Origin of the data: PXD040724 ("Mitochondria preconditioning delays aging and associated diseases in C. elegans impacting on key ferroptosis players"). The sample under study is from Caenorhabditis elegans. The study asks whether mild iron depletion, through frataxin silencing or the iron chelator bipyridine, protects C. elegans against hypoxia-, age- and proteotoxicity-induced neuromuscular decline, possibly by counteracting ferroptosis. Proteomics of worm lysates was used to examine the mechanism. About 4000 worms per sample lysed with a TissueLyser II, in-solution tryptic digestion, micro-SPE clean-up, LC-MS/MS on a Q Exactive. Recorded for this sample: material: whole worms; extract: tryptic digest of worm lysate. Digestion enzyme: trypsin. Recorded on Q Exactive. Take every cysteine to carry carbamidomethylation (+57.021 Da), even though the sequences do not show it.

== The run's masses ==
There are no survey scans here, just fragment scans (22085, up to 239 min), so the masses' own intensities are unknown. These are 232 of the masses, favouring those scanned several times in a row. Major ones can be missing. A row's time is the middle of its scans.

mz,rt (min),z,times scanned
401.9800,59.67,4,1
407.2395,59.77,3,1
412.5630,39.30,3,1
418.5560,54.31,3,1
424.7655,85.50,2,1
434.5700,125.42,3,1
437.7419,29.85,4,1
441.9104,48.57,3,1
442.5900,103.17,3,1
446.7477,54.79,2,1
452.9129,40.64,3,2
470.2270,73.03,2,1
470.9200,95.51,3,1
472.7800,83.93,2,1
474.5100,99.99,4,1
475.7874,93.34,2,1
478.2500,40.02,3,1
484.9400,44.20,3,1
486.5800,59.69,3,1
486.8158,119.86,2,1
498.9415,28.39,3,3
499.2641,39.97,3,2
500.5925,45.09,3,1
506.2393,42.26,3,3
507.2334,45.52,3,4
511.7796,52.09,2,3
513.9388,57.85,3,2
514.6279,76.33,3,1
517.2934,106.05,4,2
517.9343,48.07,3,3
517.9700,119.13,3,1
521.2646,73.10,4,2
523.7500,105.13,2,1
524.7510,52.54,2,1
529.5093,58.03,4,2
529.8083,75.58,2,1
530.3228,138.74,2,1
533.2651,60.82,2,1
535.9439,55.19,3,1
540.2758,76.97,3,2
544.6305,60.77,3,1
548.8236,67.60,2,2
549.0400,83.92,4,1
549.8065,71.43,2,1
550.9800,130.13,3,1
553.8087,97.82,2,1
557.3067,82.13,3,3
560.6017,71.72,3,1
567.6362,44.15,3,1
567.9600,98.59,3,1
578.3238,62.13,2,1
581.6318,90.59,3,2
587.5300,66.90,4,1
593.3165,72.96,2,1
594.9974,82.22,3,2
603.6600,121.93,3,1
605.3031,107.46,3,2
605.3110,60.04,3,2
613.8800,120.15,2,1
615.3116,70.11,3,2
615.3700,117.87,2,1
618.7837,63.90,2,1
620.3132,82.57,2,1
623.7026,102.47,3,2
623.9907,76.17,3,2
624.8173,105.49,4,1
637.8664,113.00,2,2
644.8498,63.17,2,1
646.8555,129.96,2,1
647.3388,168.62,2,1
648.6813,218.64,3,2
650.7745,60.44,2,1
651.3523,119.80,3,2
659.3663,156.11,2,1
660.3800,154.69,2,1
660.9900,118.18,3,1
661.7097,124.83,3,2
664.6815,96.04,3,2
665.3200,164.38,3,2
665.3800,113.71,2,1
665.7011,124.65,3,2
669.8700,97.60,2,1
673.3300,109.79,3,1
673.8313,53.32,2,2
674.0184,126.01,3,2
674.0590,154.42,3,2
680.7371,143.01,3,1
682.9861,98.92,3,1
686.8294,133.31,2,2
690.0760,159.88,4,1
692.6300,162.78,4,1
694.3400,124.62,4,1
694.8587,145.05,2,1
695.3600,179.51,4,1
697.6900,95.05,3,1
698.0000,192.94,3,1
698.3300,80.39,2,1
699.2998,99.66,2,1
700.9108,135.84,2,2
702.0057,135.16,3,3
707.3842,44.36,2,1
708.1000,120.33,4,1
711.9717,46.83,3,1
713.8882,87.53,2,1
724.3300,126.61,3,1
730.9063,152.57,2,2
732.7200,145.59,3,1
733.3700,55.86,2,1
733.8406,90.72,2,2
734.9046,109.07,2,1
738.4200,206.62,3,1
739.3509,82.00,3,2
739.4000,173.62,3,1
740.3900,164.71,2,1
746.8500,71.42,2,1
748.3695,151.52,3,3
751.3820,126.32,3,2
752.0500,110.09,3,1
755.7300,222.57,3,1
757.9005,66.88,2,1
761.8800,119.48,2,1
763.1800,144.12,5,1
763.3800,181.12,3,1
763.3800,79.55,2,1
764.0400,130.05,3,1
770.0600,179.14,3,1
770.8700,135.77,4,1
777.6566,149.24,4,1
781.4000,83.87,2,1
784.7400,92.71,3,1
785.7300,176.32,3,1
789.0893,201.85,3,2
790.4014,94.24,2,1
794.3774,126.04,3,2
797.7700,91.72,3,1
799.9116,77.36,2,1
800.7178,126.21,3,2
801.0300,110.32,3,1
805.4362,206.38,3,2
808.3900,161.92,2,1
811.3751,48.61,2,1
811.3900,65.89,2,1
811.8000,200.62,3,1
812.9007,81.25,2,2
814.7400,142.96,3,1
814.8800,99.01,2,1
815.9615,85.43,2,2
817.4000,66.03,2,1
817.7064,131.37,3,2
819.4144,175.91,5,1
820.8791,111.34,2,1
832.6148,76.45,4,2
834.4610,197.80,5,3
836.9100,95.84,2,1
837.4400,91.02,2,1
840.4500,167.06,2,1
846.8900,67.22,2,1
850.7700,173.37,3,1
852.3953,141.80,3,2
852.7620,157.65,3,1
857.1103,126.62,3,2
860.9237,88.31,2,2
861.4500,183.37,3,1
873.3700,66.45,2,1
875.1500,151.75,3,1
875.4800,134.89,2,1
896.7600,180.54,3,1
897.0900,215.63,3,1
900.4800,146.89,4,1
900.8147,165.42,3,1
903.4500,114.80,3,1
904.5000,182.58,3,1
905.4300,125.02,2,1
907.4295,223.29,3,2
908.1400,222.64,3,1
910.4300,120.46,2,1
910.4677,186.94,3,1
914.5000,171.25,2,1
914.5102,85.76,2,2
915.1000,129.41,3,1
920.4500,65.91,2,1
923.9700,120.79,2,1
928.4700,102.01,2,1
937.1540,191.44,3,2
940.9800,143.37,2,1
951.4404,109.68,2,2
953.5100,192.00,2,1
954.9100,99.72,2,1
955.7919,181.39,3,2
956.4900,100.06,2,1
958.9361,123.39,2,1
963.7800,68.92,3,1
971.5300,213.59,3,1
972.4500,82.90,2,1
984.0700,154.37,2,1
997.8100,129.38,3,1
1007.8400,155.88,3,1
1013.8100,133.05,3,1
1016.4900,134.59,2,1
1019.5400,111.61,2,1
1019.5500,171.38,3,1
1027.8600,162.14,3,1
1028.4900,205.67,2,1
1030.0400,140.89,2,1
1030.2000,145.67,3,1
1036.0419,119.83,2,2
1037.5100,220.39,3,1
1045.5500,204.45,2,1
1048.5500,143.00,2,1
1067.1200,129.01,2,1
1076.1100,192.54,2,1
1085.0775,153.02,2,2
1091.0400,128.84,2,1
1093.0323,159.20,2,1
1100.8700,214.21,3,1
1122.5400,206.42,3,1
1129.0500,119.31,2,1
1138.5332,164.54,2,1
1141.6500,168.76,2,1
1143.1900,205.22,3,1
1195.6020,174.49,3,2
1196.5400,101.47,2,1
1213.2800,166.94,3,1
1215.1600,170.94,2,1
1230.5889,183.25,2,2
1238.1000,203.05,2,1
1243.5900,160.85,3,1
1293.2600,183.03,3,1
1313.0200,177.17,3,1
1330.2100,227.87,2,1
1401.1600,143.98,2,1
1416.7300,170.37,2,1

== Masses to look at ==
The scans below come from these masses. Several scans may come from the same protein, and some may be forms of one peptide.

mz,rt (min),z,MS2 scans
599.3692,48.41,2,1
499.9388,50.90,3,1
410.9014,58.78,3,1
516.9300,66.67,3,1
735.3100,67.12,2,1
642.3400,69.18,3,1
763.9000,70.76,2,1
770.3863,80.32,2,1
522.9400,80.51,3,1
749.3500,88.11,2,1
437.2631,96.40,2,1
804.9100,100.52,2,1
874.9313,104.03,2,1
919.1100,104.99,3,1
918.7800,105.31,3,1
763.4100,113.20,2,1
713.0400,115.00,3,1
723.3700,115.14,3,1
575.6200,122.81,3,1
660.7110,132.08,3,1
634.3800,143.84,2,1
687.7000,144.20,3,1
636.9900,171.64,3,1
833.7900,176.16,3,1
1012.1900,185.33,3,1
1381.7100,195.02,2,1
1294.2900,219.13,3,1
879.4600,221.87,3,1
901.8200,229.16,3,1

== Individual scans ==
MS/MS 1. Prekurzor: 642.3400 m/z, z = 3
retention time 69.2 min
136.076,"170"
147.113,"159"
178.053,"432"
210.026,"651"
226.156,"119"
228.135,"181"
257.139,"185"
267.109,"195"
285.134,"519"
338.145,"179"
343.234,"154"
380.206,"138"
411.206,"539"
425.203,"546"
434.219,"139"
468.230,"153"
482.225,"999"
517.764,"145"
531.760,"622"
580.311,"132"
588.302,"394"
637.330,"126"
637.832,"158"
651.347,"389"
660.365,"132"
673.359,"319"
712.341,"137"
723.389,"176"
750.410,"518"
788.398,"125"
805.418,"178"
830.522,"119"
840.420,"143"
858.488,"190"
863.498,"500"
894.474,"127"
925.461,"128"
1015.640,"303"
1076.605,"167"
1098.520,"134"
Peak annotations: y(1) +K 147.113, y(5) 580.311, y(6) +A 651.347, y(7) +V 750.410, y(8) +L 863.498, y(10) +NV 1076.605, y(16)^2 894.474, b(2) +HF 285.134, b(6) 712.341, b(7)^2 +H 425.203, b(8)^2 +N 482.225, b(9)^2 +V 531.760, b(10)^2 +L 588.302, b(11)^2 +V 637.832, b(12)^2 +A 673.359, b(3)-H2O 380.206, a(2) 257.139
Likeliest peptide: HFIEQGHNVLVAQSFAK (99%)
From: Aspartate aminotransferase (got-2.1, O01804)

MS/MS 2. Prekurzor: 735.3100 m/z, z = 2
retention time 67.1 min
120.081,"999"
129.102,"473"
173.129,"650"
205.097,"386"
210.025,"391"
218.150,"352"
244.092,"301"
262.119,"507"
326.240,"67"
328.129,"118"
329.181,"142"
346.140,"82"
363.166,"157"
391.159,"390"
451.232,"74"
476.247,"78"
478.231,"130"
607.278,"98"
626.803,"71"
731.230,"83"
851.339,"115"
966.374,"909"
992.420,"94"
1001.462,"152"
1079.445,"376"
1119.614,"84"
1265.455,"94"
Peak annotations: y(2) +AK 218.150, y(4) +ME 478.231, y(5) +E 607.278, y(7) +DE 851.339, y(8) +D 966.374, y(9) +I 1079.445, b(2) +FG 205.097, b(3) +G 262.119, b(4) +E 391.159, y(1)-H2O 129.102, y(3)-H2O 329.181, a(4) 363.166, internal-GGE 244.092, imm(F) 120.081
Likeliest peptide: FGGEIDDEEMEAK (99%)
From: SAP domain-containing protein (CELE_Y53G8AR.6, Q9N3G0)

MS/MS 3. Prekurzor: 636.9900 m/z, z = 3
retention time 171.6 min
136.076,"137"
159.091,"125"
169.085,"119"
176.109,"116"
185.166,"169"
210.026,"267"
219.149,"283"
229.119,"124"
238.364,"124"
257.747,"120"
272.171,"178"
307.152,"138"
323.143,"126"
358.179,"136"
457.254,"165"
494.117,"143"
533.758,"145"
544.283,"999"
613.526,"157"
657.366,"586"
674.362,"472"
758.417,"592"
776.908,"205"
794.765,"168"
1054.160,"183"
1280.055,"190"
Peak annotations: y(2) +PR 272.171, y(4) +NA 457.254, y(5) +S 544.283, y(6) +I 657.366, y(7) +T 758.417, b(6) 674.362, a(2) 219.149, internal-DL 229.119
Likeliest peptide: VFDLQAMFAQTISNAPR (90%)
From: Gastrulation defective protein 1 (gad-1, O16519)

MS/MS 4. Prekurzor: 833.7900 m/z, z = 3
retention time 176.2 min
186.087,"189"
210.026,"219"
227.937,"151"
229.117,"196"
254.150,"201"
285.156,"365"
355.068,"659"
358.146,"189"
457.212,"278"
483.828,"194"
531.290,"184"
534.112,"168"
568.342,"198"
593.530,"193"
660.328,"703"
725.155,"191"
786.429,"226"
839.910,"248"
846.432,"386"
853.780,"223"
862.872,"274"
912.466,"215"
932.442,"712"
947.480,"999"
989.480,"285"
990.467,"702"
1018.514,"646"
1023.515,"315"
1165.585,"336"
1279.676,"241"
Peak annotations: y(4) 531.290, y(5) +E 660.328, y(7) +SV 846.432, y(8) +T 947.480, y(9) +A 1018.514, y(10) +F 1165.585, b(2) +GQ 186.087, b(3) +V 285.156, b(6) +IGL 568.342
Likeliest peptide: GQVIGLISQEPVLFATSVEENIR (90%)
From: Mitochondrial potassium channel ATP-binding subunit (haf-6, Q9BL17)

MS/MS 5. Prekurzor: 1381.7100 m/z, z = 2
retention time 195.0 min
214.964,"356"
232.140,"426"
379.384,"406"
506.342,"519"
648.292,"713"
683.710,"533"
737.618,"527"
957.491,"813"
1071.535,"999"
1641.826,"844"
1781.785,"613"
Peak annotations: y(2) +GR 232.140, y(6) 648.292, y(9) +PLV 957.491, y(10) +N 1071.535, y(15) 1641.826
Likeliest peptide: LYDLFIAVDATQVEINPLVETADGR (60%)
From: Succinate--CoA ligase [GDP-forming] subunit beta, mitochondrial (sucg-1, P53589), if the peptide is right

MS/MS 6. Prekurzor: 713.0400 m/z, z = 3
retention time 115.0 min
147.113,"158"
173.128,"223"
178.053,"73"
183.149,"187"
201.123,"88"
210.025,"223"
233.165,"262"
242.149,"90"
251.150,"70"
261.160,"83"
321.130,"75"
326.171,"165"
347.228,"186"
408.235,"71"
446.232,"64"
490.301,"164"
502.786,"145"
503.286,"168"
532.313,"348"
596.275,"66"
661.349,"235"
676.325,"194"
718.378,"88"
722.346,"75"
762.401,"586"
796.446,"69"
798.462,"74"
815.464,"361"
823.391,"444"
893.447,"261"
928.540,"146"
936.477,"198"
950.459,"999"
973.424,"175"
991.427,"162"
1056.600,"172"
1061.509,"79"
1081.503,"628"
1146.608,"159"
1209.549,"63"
Peak annotations: y(1) +K 147.113, y(3) +SL 347.228, y(5) +GQ 532.313, y(6) +E 661.349, y(7) +T 762.401, y(8) +M 893.447, y(9) +G 950.459, y(10) +M 1081.503, y(11) +Q 1209.549, b(2) +IF 261.160, b(4) +KT 490.301, b(7) +PID 815.464, b(7)^2 408.235, b(8) +I 928.540, b(9) +Q 1056.600, y(11)-H2O^2 596.275, b(15)-NH3^2 823.391, a(2) 233.165, internal-SL-CO 173.128, internal-SL 201.123, internal-IQ 242.149, internal-PID 326.171
Likeliest peptide: IFKTPIDIQMGMTEGQSLK (99%)
From: Succinate--CoA ligase [GDP-forming] subunit beta, mitochondrial (sucg-1, P53589)

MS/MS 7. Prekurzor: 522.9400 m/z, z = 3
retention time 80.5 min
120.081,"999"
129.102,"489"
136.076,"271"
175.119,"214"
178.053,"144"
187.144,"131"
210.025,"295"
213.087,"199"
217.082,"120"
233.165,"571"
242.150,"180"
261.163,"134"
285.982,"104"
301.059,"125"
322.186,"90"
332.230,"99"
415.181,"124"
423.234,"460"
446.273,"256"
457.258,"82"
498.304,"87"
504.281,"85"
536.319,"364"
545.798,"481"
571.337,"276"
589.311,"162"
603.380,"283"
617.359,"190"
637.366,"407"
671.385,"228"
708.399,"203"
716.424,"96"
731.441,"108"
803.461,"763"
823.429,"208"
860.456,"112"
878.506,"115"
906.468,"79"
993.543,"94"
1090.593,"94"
Peak annotations: y(3) +GKK 332.230, y(6) +ASI 603.380, y(7) +Q 731.441, y(8) +F 878.506, y(9) +D 993.543, y(10) +P 1090.593, y(10)^2 545.798, y(11)^2 +S 589.311, b(2) +FL 261.163, y(1)-H2O 129.102, a(2) 233.165, imm(F) 120.081
Likeliest peptide: FLESPDFQASIGKK (90%)
From: Serine/threonine-protein phosphatase 2A regulatory subunit pptr-1 (pptr-1, O18178)
Probably mixed in: KVFAPTTDATITFR/3 at m/z 523.29, with y(1) 175.119, y(2) 322.186, y(3) 423.234, b(4) 446.273, y(4) 536.319, y(5) 637.366, y(6) 708.399, y(7) 823.429, b(8) 860.456

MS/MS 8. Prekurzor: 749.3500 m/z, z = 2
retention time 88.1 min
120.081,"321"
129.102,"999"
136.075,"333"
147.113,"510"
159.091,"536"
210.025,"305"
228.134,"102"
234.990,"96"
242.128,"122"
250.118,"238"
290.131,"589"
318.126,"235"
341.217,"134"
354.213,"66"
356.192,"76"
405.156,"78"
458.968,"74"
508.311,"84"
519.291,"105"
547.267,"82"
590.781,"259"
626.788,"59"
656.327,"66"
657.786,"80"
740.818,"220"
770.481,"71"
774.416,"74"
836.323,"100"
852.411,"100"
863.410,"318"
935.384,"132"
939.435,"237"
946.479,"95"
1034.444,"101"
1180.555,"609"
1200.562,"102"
Peak annotations: y(1) +K 147.113, y(4) +YVV 508.311, y(6) +HE 774.416, y(8) +GD 946.479, y(9)^2 +F 547.267, y(10) +S 1180.555, y(10)^2 590.781, b(2) +WM 318.126, b(3) +S 405.156, y(1)-H2O 129.102, a(2) 290.131, prec-NH3^2 740.818, imm(F) 120.081, imm(Y) 136.075, imm(W) 159.091
Likeliest peptide: WMSFGDHEYVVK (99%)
From: Succinate--CoA ligase [GDP-forming] subunit beta, mitochondrial (sucg-1, P53589)

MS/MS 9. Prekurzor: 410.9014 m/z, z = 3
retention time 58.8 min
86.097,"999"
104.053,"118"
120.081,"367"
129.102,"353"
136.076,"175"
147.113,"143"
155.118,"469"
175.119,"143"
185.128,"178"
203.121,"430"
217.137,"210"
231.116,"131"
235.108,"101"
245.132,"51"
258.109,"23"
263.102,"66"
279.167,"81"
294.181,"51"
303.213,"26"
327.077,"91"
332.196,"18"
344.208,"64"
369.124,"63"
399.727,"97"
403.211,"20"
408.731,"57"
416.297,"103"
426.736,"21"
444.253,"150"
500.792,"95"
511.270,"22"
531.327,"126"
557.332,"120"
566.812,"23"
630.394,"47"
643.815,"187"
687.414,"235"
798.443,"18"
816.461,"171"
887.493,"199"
Peak annotations: y(1) +R 175.119, y(2) +K 303.213, y(3) +I 416.297, y(4) +D 531.327, y(5) +V 630.394, y(6) +G 687.414, y(6)^2 344.208, y(7) +E 816.461, y(7)^2 408.731, y(8) +A 887.493, y(8)^2 444.253, y(9)^2 +I 500.792, b(2) +VM 231.116, y(7)-H2O 798.443, y(7)-H2O^2 399.727, a(2) 203.121, internal-IA 185.128, internal-MI-CO 217.137, internal-MI 245.132, internal-AEG 258.109, imm(L/I) 86.097, imm(M) 104.053
Likeliest peptide: VMIAEGVDIKR (99%)
From: Succinate--CoA ligase [GDP-forming] subunit beta, mitochondrial (sucg-1, P53589)

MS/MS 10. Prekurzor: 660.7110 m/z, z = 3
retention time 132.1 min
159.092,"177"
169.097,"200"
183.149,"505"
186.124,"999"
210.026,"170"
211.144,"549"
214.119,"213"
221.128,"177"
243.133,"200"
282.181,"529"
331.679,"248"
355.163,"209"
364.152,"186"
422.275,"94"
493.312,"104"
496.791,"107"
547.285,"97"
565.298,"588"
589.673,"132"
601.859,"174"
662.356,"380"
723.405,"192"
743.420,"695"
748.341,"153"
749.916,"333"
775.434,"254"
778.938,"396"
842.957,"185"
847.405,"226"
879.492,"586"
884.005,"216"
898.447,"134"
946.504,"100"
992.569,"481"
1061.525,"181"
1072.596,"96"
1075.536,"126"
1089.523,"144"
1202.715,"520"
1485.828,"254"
Peak annotations: y(3) +FKK 422.275, y(4) +A 493.312, y(6) +TE 723.405, y(8) +GV 879.492, y(9) +L 992.569, y(9)^2 496.791, y(11) +PI 1202.715, y(11)^2 601.859, y(14) +PAD 1485.828, y(14)^2 743.420, y(15)^2 +A 778.938, y(17)^2 +PL 884.005, y(17)^3 589.673, b(2) +NV 214.119, a(2) 186.124, internal-AP 169.097, internal-PL-CO 183.149, internal-PL 211.144, internal-PLA 282.181, internal-APAD 355.163, internal-PLAPAD 565.298
Likeliest peptide: NVPLAPADPILGVTEAFKK (99%)
From: Aspartate aminotransferase (got-2.1, O01804)

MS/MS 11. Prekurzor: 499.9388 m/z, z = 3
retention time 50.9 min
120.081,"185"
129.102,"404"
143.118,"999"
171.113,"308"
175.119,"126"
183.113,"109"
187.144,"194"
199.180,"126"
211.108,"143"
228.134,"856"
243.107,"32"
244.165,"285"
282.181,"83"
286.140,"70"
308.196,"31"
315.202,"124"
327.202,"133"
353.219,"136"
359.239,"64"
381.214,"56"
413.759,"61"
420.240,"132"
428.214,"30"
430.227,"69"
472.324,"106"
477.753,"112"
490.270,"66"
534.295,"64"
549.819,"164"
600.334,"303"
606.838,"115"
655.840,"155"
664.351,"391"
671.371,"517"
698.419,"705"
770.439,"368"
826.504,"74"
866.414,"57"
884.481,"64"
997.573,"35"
Peak annotations: y(1) +R 175.119, y(3) +LA 359.239, y(4) +L 472.324, y(6) +PE 698.419, y(7)^2 +K 413.759, y(9) +GN 997.573, y(10)^2 +T 549.819, y(11)^2 +N 606.838, y(12)^2 +D 664.351, b(2) +GL 171.113, b(3) +D 286.140, y(12)-NH3^2 655.840, a(2) 143.118
Likeliest peptide: GLDNTGNKPELLAR (99%)
From: SAP domain-containing protein (CELE_Y53G8AR.6, Q9N3G0)
Probably mixed in: LNVAVADAPK/2 at m/z 499.29, with b(2) 228.134, y(2) 244.165, y(3) 315.202, b(3) 327.202, y(4) 430.227, y(6) 600.334, y(7) 671.371, y(8) 770.439, y(9) 884.481

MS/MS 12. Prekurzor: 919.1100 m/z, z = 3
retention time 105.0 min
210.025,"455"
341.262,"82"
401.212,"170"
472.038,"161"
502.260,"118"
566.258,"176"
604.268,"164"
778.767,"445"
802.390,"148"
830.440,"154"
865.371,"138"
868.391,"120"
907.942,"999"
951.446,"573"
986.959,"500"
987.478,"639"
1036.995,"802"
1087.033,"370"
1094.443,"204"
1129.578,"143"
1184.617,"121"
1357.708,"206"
Peak annotations: y(3) +PER 401.212, y(4) +T 502.260, y(7) +AEK 830.440, y(10) +EAV 1129.578, y(12) +DI 1357.708, y(17)^2 907.942, y(18)^2 +S 951.446, y(19)^2 +A 986.959, b(6)-H2O 566.258
Likeliest peptide: ESNGPVVVASPDGGMDIEAVAEKTPER via the M+1 peak (65%); ESN(deam)GPVVVASPDGGMDIEAVAEKTPER (20%)
From: Succinate--CoA ligase [GDP-forming] subunit beta, mitochondrial (sucg-1, P53589)

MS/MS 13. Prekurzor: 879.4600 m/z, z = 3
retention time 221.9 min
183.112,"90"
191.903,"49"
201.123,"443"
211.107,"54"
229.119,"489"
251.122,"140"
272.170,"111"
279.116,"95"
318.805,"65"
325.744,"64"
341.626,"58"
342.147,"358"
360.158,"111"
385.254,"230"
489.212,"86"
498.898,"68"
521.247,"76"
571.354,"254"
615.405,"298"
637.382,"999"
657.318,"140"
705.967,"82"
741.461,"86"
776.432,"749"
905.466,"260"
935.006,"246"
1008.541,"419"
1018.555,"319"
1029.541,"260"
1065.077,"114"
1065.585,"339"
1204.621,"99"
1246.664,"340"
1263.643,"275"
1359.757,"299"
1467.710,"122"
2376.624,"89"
Peak annotations: y(6) 776.432, y(7) +E 905.466, y(8) +I 1018.555, y(10) +DI 1246.664, y(11) +L 1359.757, y(17)^2 1008.541, y(18)^2 +L 1065.077, b(2) +EV 229.119, b(3) +M 360.158, b(2)-H2O 211.107, b(3)-H2O 342.147, b(4)-H2O 489.212, a(2) 201.123, internal-MF-CO 251.122, internal-MF 279.116, y(18)^2 13C 1065.585
Likeliest peptide: EVMFLGEVEEILDIIEPEQFKK via the M+1 peak (90%)
From: Serine/threonine-protein phosphatase 2A regulatory subunit pptr-1 (pptr-1, O18178)

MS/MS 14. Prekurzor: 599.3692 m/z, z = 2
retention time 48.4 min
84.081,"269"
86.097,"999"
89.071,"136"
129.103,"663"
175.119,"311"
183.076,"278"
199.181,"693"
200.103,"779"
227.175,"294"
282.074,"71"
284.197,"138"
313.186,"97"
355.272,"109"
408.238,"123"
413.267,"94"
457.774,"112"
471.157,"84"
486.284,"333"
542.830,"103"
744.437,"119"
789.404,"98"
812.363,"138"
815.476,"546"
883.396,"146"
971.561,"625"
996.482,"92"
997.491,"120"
Peak annotations: y(1) +R 175.119, y(6) 744.437, y(7) +A 815.476, y(7)^2 408.238, y(8)^2 +V 457.774, y(9) +G 971.561, y(9)^2 486.284, y(10)^2 +I 542.830, b(2) +LI 227.175, b(3) +G 284.197, a(2) 199.181, internal-AQ 200.103, imm(K-NH3) 84.081, imm(L/I) 86.097
Likeliest peptide: LIGVAAQEIKR (99%)
From: Succinate--CoA ligase [GDP-forming] subunit beta, mitochondrial (sucg-1, P53589)

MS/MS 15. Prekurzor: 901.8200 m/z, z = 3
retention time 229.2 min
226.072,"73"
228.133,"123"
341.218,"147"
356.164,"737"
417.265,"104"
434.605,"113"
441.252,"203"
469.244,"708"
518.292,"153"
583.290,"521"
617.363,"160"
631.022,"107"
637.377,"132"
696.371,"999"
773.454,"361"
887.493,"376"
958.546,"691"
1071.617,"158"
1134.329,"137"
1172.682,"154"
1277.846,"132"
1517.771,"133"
Peak annotations: y(5) 518.292, y(6) +V 617.363, y(8) +GV 773.454, y(9) +N 887.493, y(10) +A 958.546, y(11) +I 1071.617, y(12) +T 1172.682, y(15) +NCA 1517.771, b(5)-NH3 583.290, b(6)-NH3 696.371, internal-IN 228.133, internal-LIN 341.218
Likeliest peptide: CVLINIFGGIVNCATIANGVVSAVNK (90%)
From: Succinate--CoA ligase [GDP-forming] subunit beta, mitochondrial (sucg-1, P53589)

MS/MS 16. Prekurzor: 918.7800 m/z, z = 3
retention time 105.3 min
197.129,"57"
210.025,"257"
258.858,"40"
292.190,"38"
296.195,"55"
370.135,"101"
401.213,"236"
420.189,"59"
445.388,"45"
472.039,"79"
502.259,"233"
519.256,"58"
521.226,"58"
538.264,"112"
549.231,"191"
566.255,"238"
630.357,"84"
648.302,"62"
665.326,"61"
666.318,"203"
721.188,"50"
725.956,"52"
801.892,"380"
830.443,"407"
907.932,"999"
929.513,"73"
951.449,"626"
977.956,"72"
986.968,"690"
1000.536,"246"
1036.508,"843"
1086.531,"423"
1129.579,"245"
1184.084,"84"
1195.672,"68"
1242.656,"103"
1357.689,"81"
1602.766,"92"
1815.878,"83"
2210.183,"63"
Peak annotations: y(3) +PER 401.213, y(4) +T 502.259, y(5) +K 630.357, y(7) +AE 830.443, y(8) +V 929.513, y(9) +A 1000.536, y(10) +E 1129.579, y(11) +I 1242.656, y(12) +D 1357.689, y(15) +GGM 1602.766, y(15)^2 801.892, y(17)^2 +PD 907.932, y(18)^2 +S 951.449, y(19)^2 +A 986.968, y(20)^2 +V 1036.508, y(23)^2 +PVV 1184.084, y(19)-H2O^2 977.956, b(4)-H2O 370.135, b(6)-H2O 566.255, b(7)-H2O 665.326, b(7)-NH3 666.318, internal-PV 197.129, internal-PVV 296.195
Likeliest peptide: ESNGPVVVASPDGGMDIEAVAEKTPER (99%)
From: Succinate--CoA ligase [GDP-forming] subunit beta, mitochondrial (sucg-1, P53589)

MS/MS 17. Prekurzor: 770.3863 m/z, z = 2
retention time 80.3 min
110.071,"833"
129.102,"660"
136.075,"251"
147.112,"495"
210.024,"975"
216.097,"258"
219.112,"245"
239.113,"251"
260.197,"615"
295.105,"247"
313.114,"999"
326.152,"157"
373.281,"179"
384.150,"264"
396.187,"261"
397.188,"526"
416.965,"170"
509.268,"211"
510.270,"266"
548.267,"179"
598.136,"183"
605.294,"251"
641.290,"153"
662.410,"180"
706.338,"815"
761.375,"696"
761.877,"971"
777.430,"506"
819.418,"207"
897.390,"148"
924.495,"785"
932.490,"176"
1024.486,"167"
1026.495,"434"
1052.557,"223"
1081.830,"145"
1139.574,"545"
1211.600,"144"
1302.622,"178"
Peak annotations: y(1) +K 147.112, y(2) +L 260.197, y(3) +I 373.281, y(6) +TST 662.410, y(7) +D 777.430, y(8) +F 924.495, y(9) +Q 1052.557, b(2) +QS 216.097, y(1)-H2O 129.102, b(3)-NH3 313.114, b(4)-NH3 384.150, prec-H2O^2 761.375, prec-NH3^2 761.877
Likeliest peptide: QSNASQFDTSTILK (99%)
From: CUE domain-containing protein (CELE_Y71F9AL.9, Q9N4I3)

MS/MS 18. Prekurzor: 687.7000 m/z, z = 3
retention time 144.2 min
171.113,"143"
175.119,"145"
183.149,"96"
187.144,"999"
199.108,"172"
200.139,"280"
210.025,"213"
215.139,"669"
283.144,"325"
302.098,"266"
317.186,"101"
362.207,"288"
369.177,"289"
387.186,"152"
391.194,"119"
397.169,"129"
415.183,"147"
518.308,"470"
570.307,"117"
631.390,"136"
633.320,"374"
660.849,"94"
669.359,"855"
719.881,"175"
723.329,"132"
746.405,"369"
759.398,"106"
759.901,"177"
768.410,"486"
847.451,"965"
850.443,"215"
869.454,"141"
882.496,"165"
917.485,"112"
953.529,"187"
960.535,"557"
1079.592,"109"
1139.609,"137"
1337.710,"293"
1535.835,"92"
Peak annotations: y(1) +R 175.119, y(4) +PVF 518.308, y(5) +L 631.390, y(7) +NH 882.496, y(8) +A 953.529, y(9) +W 1139.609, y(9)^2 570.307, y(11) +PT 1337.710, y(11)^2 669.359, y(12)^2 +T 719.881, y(13)^2 +P 768.410, b(2) +TL 215.139, b(3) +F 362.207, y(11)-NH3^2 660.849, y(13)-H2O^2 759.398, y(13)-NH3^2 759.901, a(2) 187.144, internal-PT-CO 171.113, internal-PT 199.108
Likeliest peptide: TLFYPTPTWANHLPVFR via the M+1 peak (99%)
From: Aspartate aminotransferase (got-2.1, O01804)

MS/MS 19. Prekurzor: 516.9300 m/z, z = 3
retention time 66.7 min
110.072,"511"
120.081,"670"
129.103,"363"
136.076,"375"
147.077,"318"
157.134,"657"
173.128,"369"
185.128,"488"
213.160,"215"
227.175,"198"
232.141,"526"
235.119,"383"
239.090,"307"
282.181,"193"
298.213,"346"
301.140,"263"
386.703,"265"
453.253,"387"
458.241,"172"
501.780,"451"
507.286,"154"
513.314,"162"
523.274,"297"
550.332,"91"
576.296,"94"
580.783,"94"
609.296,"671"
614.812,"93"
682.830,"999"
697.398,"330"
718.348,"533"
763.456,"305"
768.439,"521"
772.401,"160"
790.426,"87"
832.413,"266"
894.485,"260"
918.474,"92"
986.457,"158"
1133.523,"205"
Peak annotations: y(2) +GR 232.141, y(9)^2 523.274, y(10)^2 +D 580.783, y(11)^2 +G 609.296, y(12)^2 +F 682.830, y(13)^2 +A 718.348, b(2) +LA 185.128, y(6)-H2O 697.398, a(2) 157.134, internal-VI 213.160, imm(F) 120.081
Likeliest peptide: LAFGDNSEVIRDGR (90%)
From: Aspartate aminotransferase (got-2.1, O01804)

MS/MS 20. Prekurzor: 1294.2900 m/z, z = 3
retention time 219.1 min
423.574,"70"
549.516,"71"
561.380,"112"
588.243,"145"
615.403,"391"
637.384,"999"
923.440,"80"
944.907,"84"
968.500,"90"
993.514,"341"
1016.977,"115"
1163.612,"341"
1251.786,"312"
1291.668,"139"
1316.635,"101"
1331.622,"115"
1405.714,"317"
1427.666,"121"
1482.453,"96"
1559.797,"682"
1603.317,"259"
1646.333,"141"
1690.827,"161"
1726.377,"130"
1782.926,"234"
Peak annotations: y(9) 993.514, y(11) +GL 1163.612, y(13) +GA 1291.668, y(14) +N 1405.714, b(12)-NH3 1427.666
Likeliest peptide: EVDAHQFNLNYIGMDGNIACLVNGAGLAMATMDLIK via the M+1 peak (20%); EVDAHQFNLN(deam)YIGMDGNIACLVNGAGLAMATMDLIK (15%); EVDAHQFN(deam)LNYIGMDGNIACLVNGAGLAMATMDLIK (15%)
From: Succinate--CoA ligase [GDP-forming] subunit beta, mitochondrial (sucg-1, P53589), if the peptide is right

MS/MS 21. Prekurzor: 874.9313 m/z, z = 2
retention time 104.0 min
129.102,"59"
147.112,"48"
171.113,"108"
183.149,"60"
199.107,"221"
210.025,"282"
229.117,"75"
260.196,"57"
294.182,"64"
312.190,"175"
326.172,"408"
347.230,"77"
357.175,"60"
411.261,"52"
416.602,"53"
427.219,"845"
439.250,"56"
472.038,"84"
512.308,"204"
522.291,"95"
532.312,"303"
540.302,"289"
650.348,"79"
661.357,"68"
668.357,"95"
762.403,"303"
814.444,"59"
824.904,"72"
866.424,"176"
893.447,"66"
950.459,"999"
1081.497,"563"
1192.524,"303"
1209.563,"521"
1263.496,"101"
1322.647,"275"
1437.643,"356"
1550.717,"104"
Relative to scan 6, this peptide measures about 388.25 Da lighter. Shared peaks include that scan's y(3), y(5), y(6), y(7), y(8), y(9), y(10) and y(11). Moved by the same mass: scan 6's b(7) to 427.219 (b(4) here), b(8) to 540.302 (b(5) here), b(9) to 668.357 (b(6) here).
Peak annotations: y(1) +K 147.112, y(2) +L 260.196, y(3) +S 347.230, y(5) +GQ 532.312, y(6) +E 661.357, y(7) +T 762.403, y(8) +M 893.447, y(9) +G 950.459, y(10) +M 1081.497, y(11) +Q 1209.563, y(12) +I 1322.647, y(13) +D 1437.643, b(2) +TP 199.107, b(3) +I 312.190, b(4) +D 427.219, b(5) +I 540.302, b(6) +Q 668.357, y(1)-H2O 129.102, y(11)-NH3 1192.524, b(3)-H2O 294.182, b(5)-H2O 522.291, b(6)-H2O 650.348, a(2) 171.113, a(5) 512.308, prec-NH3^2 866.424, internal-ID 229.117, internal-PID 326.172, internal-DIQ 357.175
Likeliest peptide: TPIDIQMGMTEGQSLK (99%)
From: Succinate--CoA ligase [GDP-forming] subunit beta, mitochondrial (sucg-1, P53589)

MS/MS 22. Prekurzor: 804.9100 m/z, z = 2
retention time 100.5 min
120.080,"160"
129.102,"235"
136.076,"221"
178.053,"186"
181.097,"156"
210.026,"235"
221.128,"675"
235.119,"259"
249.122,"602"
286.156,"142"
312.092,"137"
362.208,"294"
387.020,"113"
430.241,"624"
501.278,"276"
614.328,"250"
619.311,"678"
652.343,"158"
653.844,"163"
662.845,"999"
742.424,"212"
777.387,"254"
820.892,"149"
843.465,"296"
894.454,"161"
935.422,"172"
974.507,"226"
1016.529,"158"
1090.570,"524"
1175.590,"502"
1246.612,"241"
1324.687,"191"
Peak annotations: y(4) 430.241, y(5) +A 501.278, y(7) +LQ 742.424, y(8) +T 843.465, y(9) +M 974.507, y(11) +SN 1175.590, y(12) +A 1246.612, b(2) +TF 249.122, b(3) +L 362.208, a(2) 221.128, imm(F) 120.080
Likeliest peptide: TFLASNMTLQAPSAR via the M+1 peak (90%)

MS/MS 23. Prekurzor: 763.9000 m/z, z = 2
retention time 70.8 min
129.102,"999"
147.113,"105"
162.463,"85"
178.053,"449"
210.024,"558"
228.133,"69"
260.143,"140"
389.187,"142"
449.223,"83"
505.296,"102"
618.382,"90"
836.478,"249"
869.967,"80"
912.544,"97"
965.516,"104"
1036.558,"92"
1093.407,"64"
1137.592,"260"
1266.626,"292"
Peak annotations: y(1) +K 147.113, y(5) 505.296, y(6) +L 618.382, y(8) +AF 836.478, y(9) +E 965.516, y(10) +A 1036.558, y(11) +T 1137.592, b(2) +MK 260.143, b(3) +E 389.187, y(1)-H2O 129.102
Likeliest peptide: MKETAEAFLGTTVK via the M+1 peak (90%)
From: Heat shock protein hsp-1 (hsp-1, P09446)

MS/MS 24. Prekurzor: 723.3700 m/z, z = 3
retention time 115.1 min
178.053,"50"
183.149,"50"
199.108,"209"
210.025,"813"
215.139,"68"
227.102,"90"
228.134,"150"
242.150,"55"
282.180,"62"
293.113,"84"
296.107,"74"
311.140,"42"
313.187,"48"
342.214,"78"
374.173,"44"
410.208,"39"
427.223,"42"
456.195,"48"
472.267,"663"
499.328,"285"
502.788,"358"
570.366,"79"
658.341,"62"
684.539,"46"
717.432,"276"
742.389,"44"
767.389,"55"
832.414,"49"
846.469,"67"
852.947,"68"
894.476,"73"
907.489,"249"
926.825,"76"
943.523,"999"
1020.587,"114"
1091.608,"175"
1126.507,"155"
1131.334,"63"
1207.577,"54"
Peak annotations: y(5) 499.328, y(6) +A 570.366, y(7) +F 717.432, y(8) +E 846.469, y(9) +P 943.523, y(9)^2 472.267, b(10) 1126.507, b(11)-H2O 1207.577, internal-PE-CO 199.108, internal-TI 215.139, internal-PE 227.102, internal-APL 282.180, internal-EY 293.113, internal-PEF 374.173
Likeliest peptide: MDKEYSTITGVPEFAPLAAK (90%)
From: Aspartate aminotransferase (got-2.1, O01804)

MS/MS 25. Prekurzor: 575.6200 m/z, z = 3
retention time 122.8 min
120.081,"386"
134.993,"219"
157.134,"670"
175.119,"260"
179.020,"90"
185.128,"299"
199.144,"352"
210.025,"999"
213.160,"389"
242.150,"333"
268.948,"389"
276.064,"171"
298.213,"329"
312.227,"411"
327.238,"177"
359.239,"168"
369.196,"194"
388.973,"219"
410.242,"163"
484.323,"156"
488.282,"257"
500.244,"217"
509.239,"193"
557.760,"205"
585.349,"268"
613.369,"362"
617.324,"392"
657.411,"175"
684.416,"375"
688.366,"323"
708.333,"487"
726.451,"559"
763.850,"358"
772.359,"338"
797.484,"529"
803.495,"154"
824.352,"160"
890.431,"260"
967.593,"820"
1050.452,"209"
Peak annotations: y(1) +R 175.119, y(3) +AI 359.239, y(4) +E 488.282, y(5) +E 617.324, y(6) +A 688.366, y(8) +DS 890.431, y(9) +C 1050.452, imm(F) 120.081
Likeliest peptide: VGAFSIVCDSAEEAIR via the M+1 peak (90%)
From: Aspartate aminotransferase (got-2.1, O01804)

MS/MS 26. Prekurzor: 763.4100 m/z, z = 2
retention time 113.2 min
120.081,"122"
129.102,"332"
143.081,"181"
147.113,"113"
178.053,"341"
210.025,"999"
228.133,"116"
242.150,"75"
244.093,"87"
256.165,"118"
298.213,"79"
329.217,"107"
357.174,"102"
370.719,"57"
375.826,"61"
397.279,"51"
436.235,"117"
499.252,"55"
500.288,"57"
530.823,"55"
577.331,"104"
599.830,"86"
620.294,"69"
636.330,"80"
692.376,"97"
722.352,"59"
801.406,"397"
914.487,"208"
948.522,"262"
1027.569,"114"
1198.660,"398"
Peak annotations: y(1) +K 147.113, y(4) +TST 436.235, y(7) +DHI 801.406, y(8) +I 914.487, y(9) +L 1027.569, y(12)^2 +LNE 692.376, b(2) +AA 143.081, b(3) +L 256.165, b(5) +NE 499.252, y(1)-H2O 129.102, internal-LNE 357.174
Likeliest peptide: AALNELIDHITSTK (90%)
From: Serine/threonine-protein phosphatase 2A regulatory subunit pptr-1 (pptr-1, O18178)

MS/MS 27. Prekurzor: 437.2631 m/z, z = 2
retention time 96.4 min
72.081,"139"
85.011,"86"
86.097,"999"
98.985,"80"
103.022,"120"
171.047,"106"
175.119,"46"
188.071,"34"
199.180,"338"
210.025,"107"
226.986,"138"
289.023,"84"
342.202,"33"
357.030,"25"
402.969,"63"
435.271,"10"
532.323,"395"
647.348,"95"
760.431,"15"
Peak annotations: y(1) +R 175.119, y(3) +LF 435.271, y(4) +P 532.323, y(5) +D 647.348, y(6) +I 760.431, b(3) +IID 342.202, a(2) 199.180, imm(L/I) 86.097
Likeliest peptide: IIDPLFR (99%)
From: Serine/threonine-protein phosphatase 2A regulatory subunit pptr-1 (pptr-1, O18178)

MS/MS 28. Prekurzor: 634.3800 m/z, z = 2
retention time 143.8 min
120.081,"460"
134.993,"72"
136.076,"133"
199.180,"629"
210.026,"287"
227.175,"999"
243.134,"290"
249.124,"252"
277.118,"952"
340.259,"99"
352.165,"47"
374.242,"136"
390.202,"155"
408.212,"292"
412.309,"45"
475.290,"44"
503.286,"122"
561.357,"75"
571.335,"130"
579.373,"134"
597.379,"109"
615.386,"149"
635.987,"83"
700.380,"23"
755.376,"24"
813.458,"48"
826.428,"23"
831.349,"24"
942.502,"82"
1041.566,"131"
Peak annotations: y(4) 571.335, y(5) +E 700.380, y(6) +L 813.458, y(7) +E 942.502, y(8) +V 1041.566, b(2) +IL 227.175, a(2) 199.180
Likeliest peptide: ILVELEPWLR (90%)
From: Phorbol-ester/DAG-type domain-containing protein (nse-1, P91501)

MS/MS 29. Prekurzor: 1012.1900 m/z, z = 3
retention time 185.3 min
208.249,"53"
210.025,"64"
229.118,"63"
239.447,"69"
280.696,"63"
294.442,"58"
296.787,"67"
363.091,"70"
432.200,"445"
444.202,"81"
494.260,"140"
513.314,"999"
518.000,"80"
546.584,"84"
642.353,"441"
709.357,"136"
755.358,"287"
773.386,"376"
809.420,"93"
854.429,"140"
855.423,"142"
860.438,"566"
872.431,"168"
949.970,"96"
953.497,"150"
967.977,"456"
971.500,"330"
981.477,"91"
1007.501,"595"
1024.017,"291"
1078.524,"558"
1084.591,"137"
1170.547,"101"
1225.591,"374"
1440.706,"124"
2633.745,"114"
Peak annotations: nothing assigned
Likeliest peptide: unknown

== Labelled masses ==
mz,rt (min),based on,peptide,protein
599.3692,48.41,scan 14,LIGVAAQEIKR,sucg-1
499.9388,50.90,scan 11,GLDNTGNKPELLAR,SAP domain-containing protein (Q9N3G0)
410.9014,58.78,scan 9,VMIAEGVDIKR,sucg-1
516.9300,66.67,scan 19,LAFGDNSEVIRDGR,got-2.1
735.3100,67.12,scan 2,FGGEIDDEEMEAK,SAP domain-containing protein (Q9N3G0)
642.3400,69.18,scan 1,HFIEQGHNVLVAQSFAK,got-2.1
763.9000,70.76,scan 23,MKETAEAFLGTTVK via the M+1 peak,hsp-1
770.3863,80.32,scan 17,QSNASQFDTSTILK,CUE domain-containing protein (Q9N4I3)
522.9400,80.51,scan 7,FLESPDFQASIGKK,pptr-1
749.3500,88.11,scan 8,WMSFGDHEYVVK,sucg-1
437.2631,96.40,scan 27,IIDPLFR,pptr-1
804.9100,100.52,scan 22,TFLASNMTLQAPSAR via the M+1 peak,-
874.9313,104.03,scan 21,TPIDIQMGMTEGQSLK,sucg-1
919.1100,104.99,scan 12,ESNGPVVVASPDGGMDIEAVAEKTPER via the M+1 peak (uncertain),sucg-1
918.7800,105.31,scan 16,ESNGPVVVASPDGGMDIEAVAEKTPER,sucg-1
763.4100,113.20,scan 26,AALNELIDHITSTK,pptr-1
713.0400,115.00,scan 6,IFKTPIDIQMGMTEGQSLK,sucg-1
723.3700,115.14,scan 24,MDKEYSTITGVPEFAPLAAK,got-2.1
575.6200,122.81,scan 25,VGAFSIVCDSAEEAIR via the M+1 peak,got-2.1
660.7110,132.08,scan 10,NVPLAPADPILGVTEAFKK,got-2.1
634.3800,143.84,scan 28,ILVELEPWLR,nse-1
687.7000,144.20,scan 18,TLFYPTPTWANHLPVFR via the M+1 peak,got-2.1
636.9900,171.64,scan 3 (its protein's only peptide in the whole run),VFDLQAMFAQTISNAPR,gad-1 (rests on one peptide)
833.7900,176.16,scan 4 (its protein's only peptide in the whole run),GQVIGLISQEPVLFATSVEENIR,haf-6 (rests on one peptide)
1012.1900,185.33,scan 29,no label,-
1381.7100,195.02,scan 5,LYDLFIAVDATQVEINPLVETADGR (uncertain),"sucg-1, if the peptide is right"
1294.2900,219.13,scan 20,EVDAHQFNLNYIGMDGNIACLVNGAGLAMATMDLIK via the M+1 peak (only a guess),"sucg-1, if the peptide is right"
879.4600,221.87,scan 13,EVMFLGEVEEILDIIEPEQFKK via the M+1 peak,pptr-1
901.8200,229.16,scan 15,CVLINIFGGIVNCATIANGVVSAVNK,sucg-1

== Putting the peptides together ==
- Scans 1, 10, 18, 19, 24 and 25: 6 peptides of Aspartate aminotransferase (got-2.1, O01804). These scans cover residues 25-43, 82-115, 143-159, 252-268 and 277-292 of its 419 residues.
- Scans 2 and 11: 2 peptides of SAP domain-containing protein (CELE_Y53G8AR.6, Q9N3G0). These scans cover residues 24-37 and 229-241 of its 253 residues.
- Scans 6, 8, 9, 12, 14, 15, 16 and 21: 7 peptides of Succinate--CoA ligase [GDP-forming] subunit beta, mitochondrial (sucg-1, P53589). These scans cover residues 54-65, 124-134, 145-190, 201-211 and 341-366 of its 415 residues. Scans 5 and 20 may belong here too.
- Scans 7, 13, 26 and 27: 4 peptides of Serine/threonine-protein phosphatase 2A regulatory subunit pptr-1 (pptr-1, O18178). These scans cover residues 116-129, 186-199 and 343-371 of its 542 residues.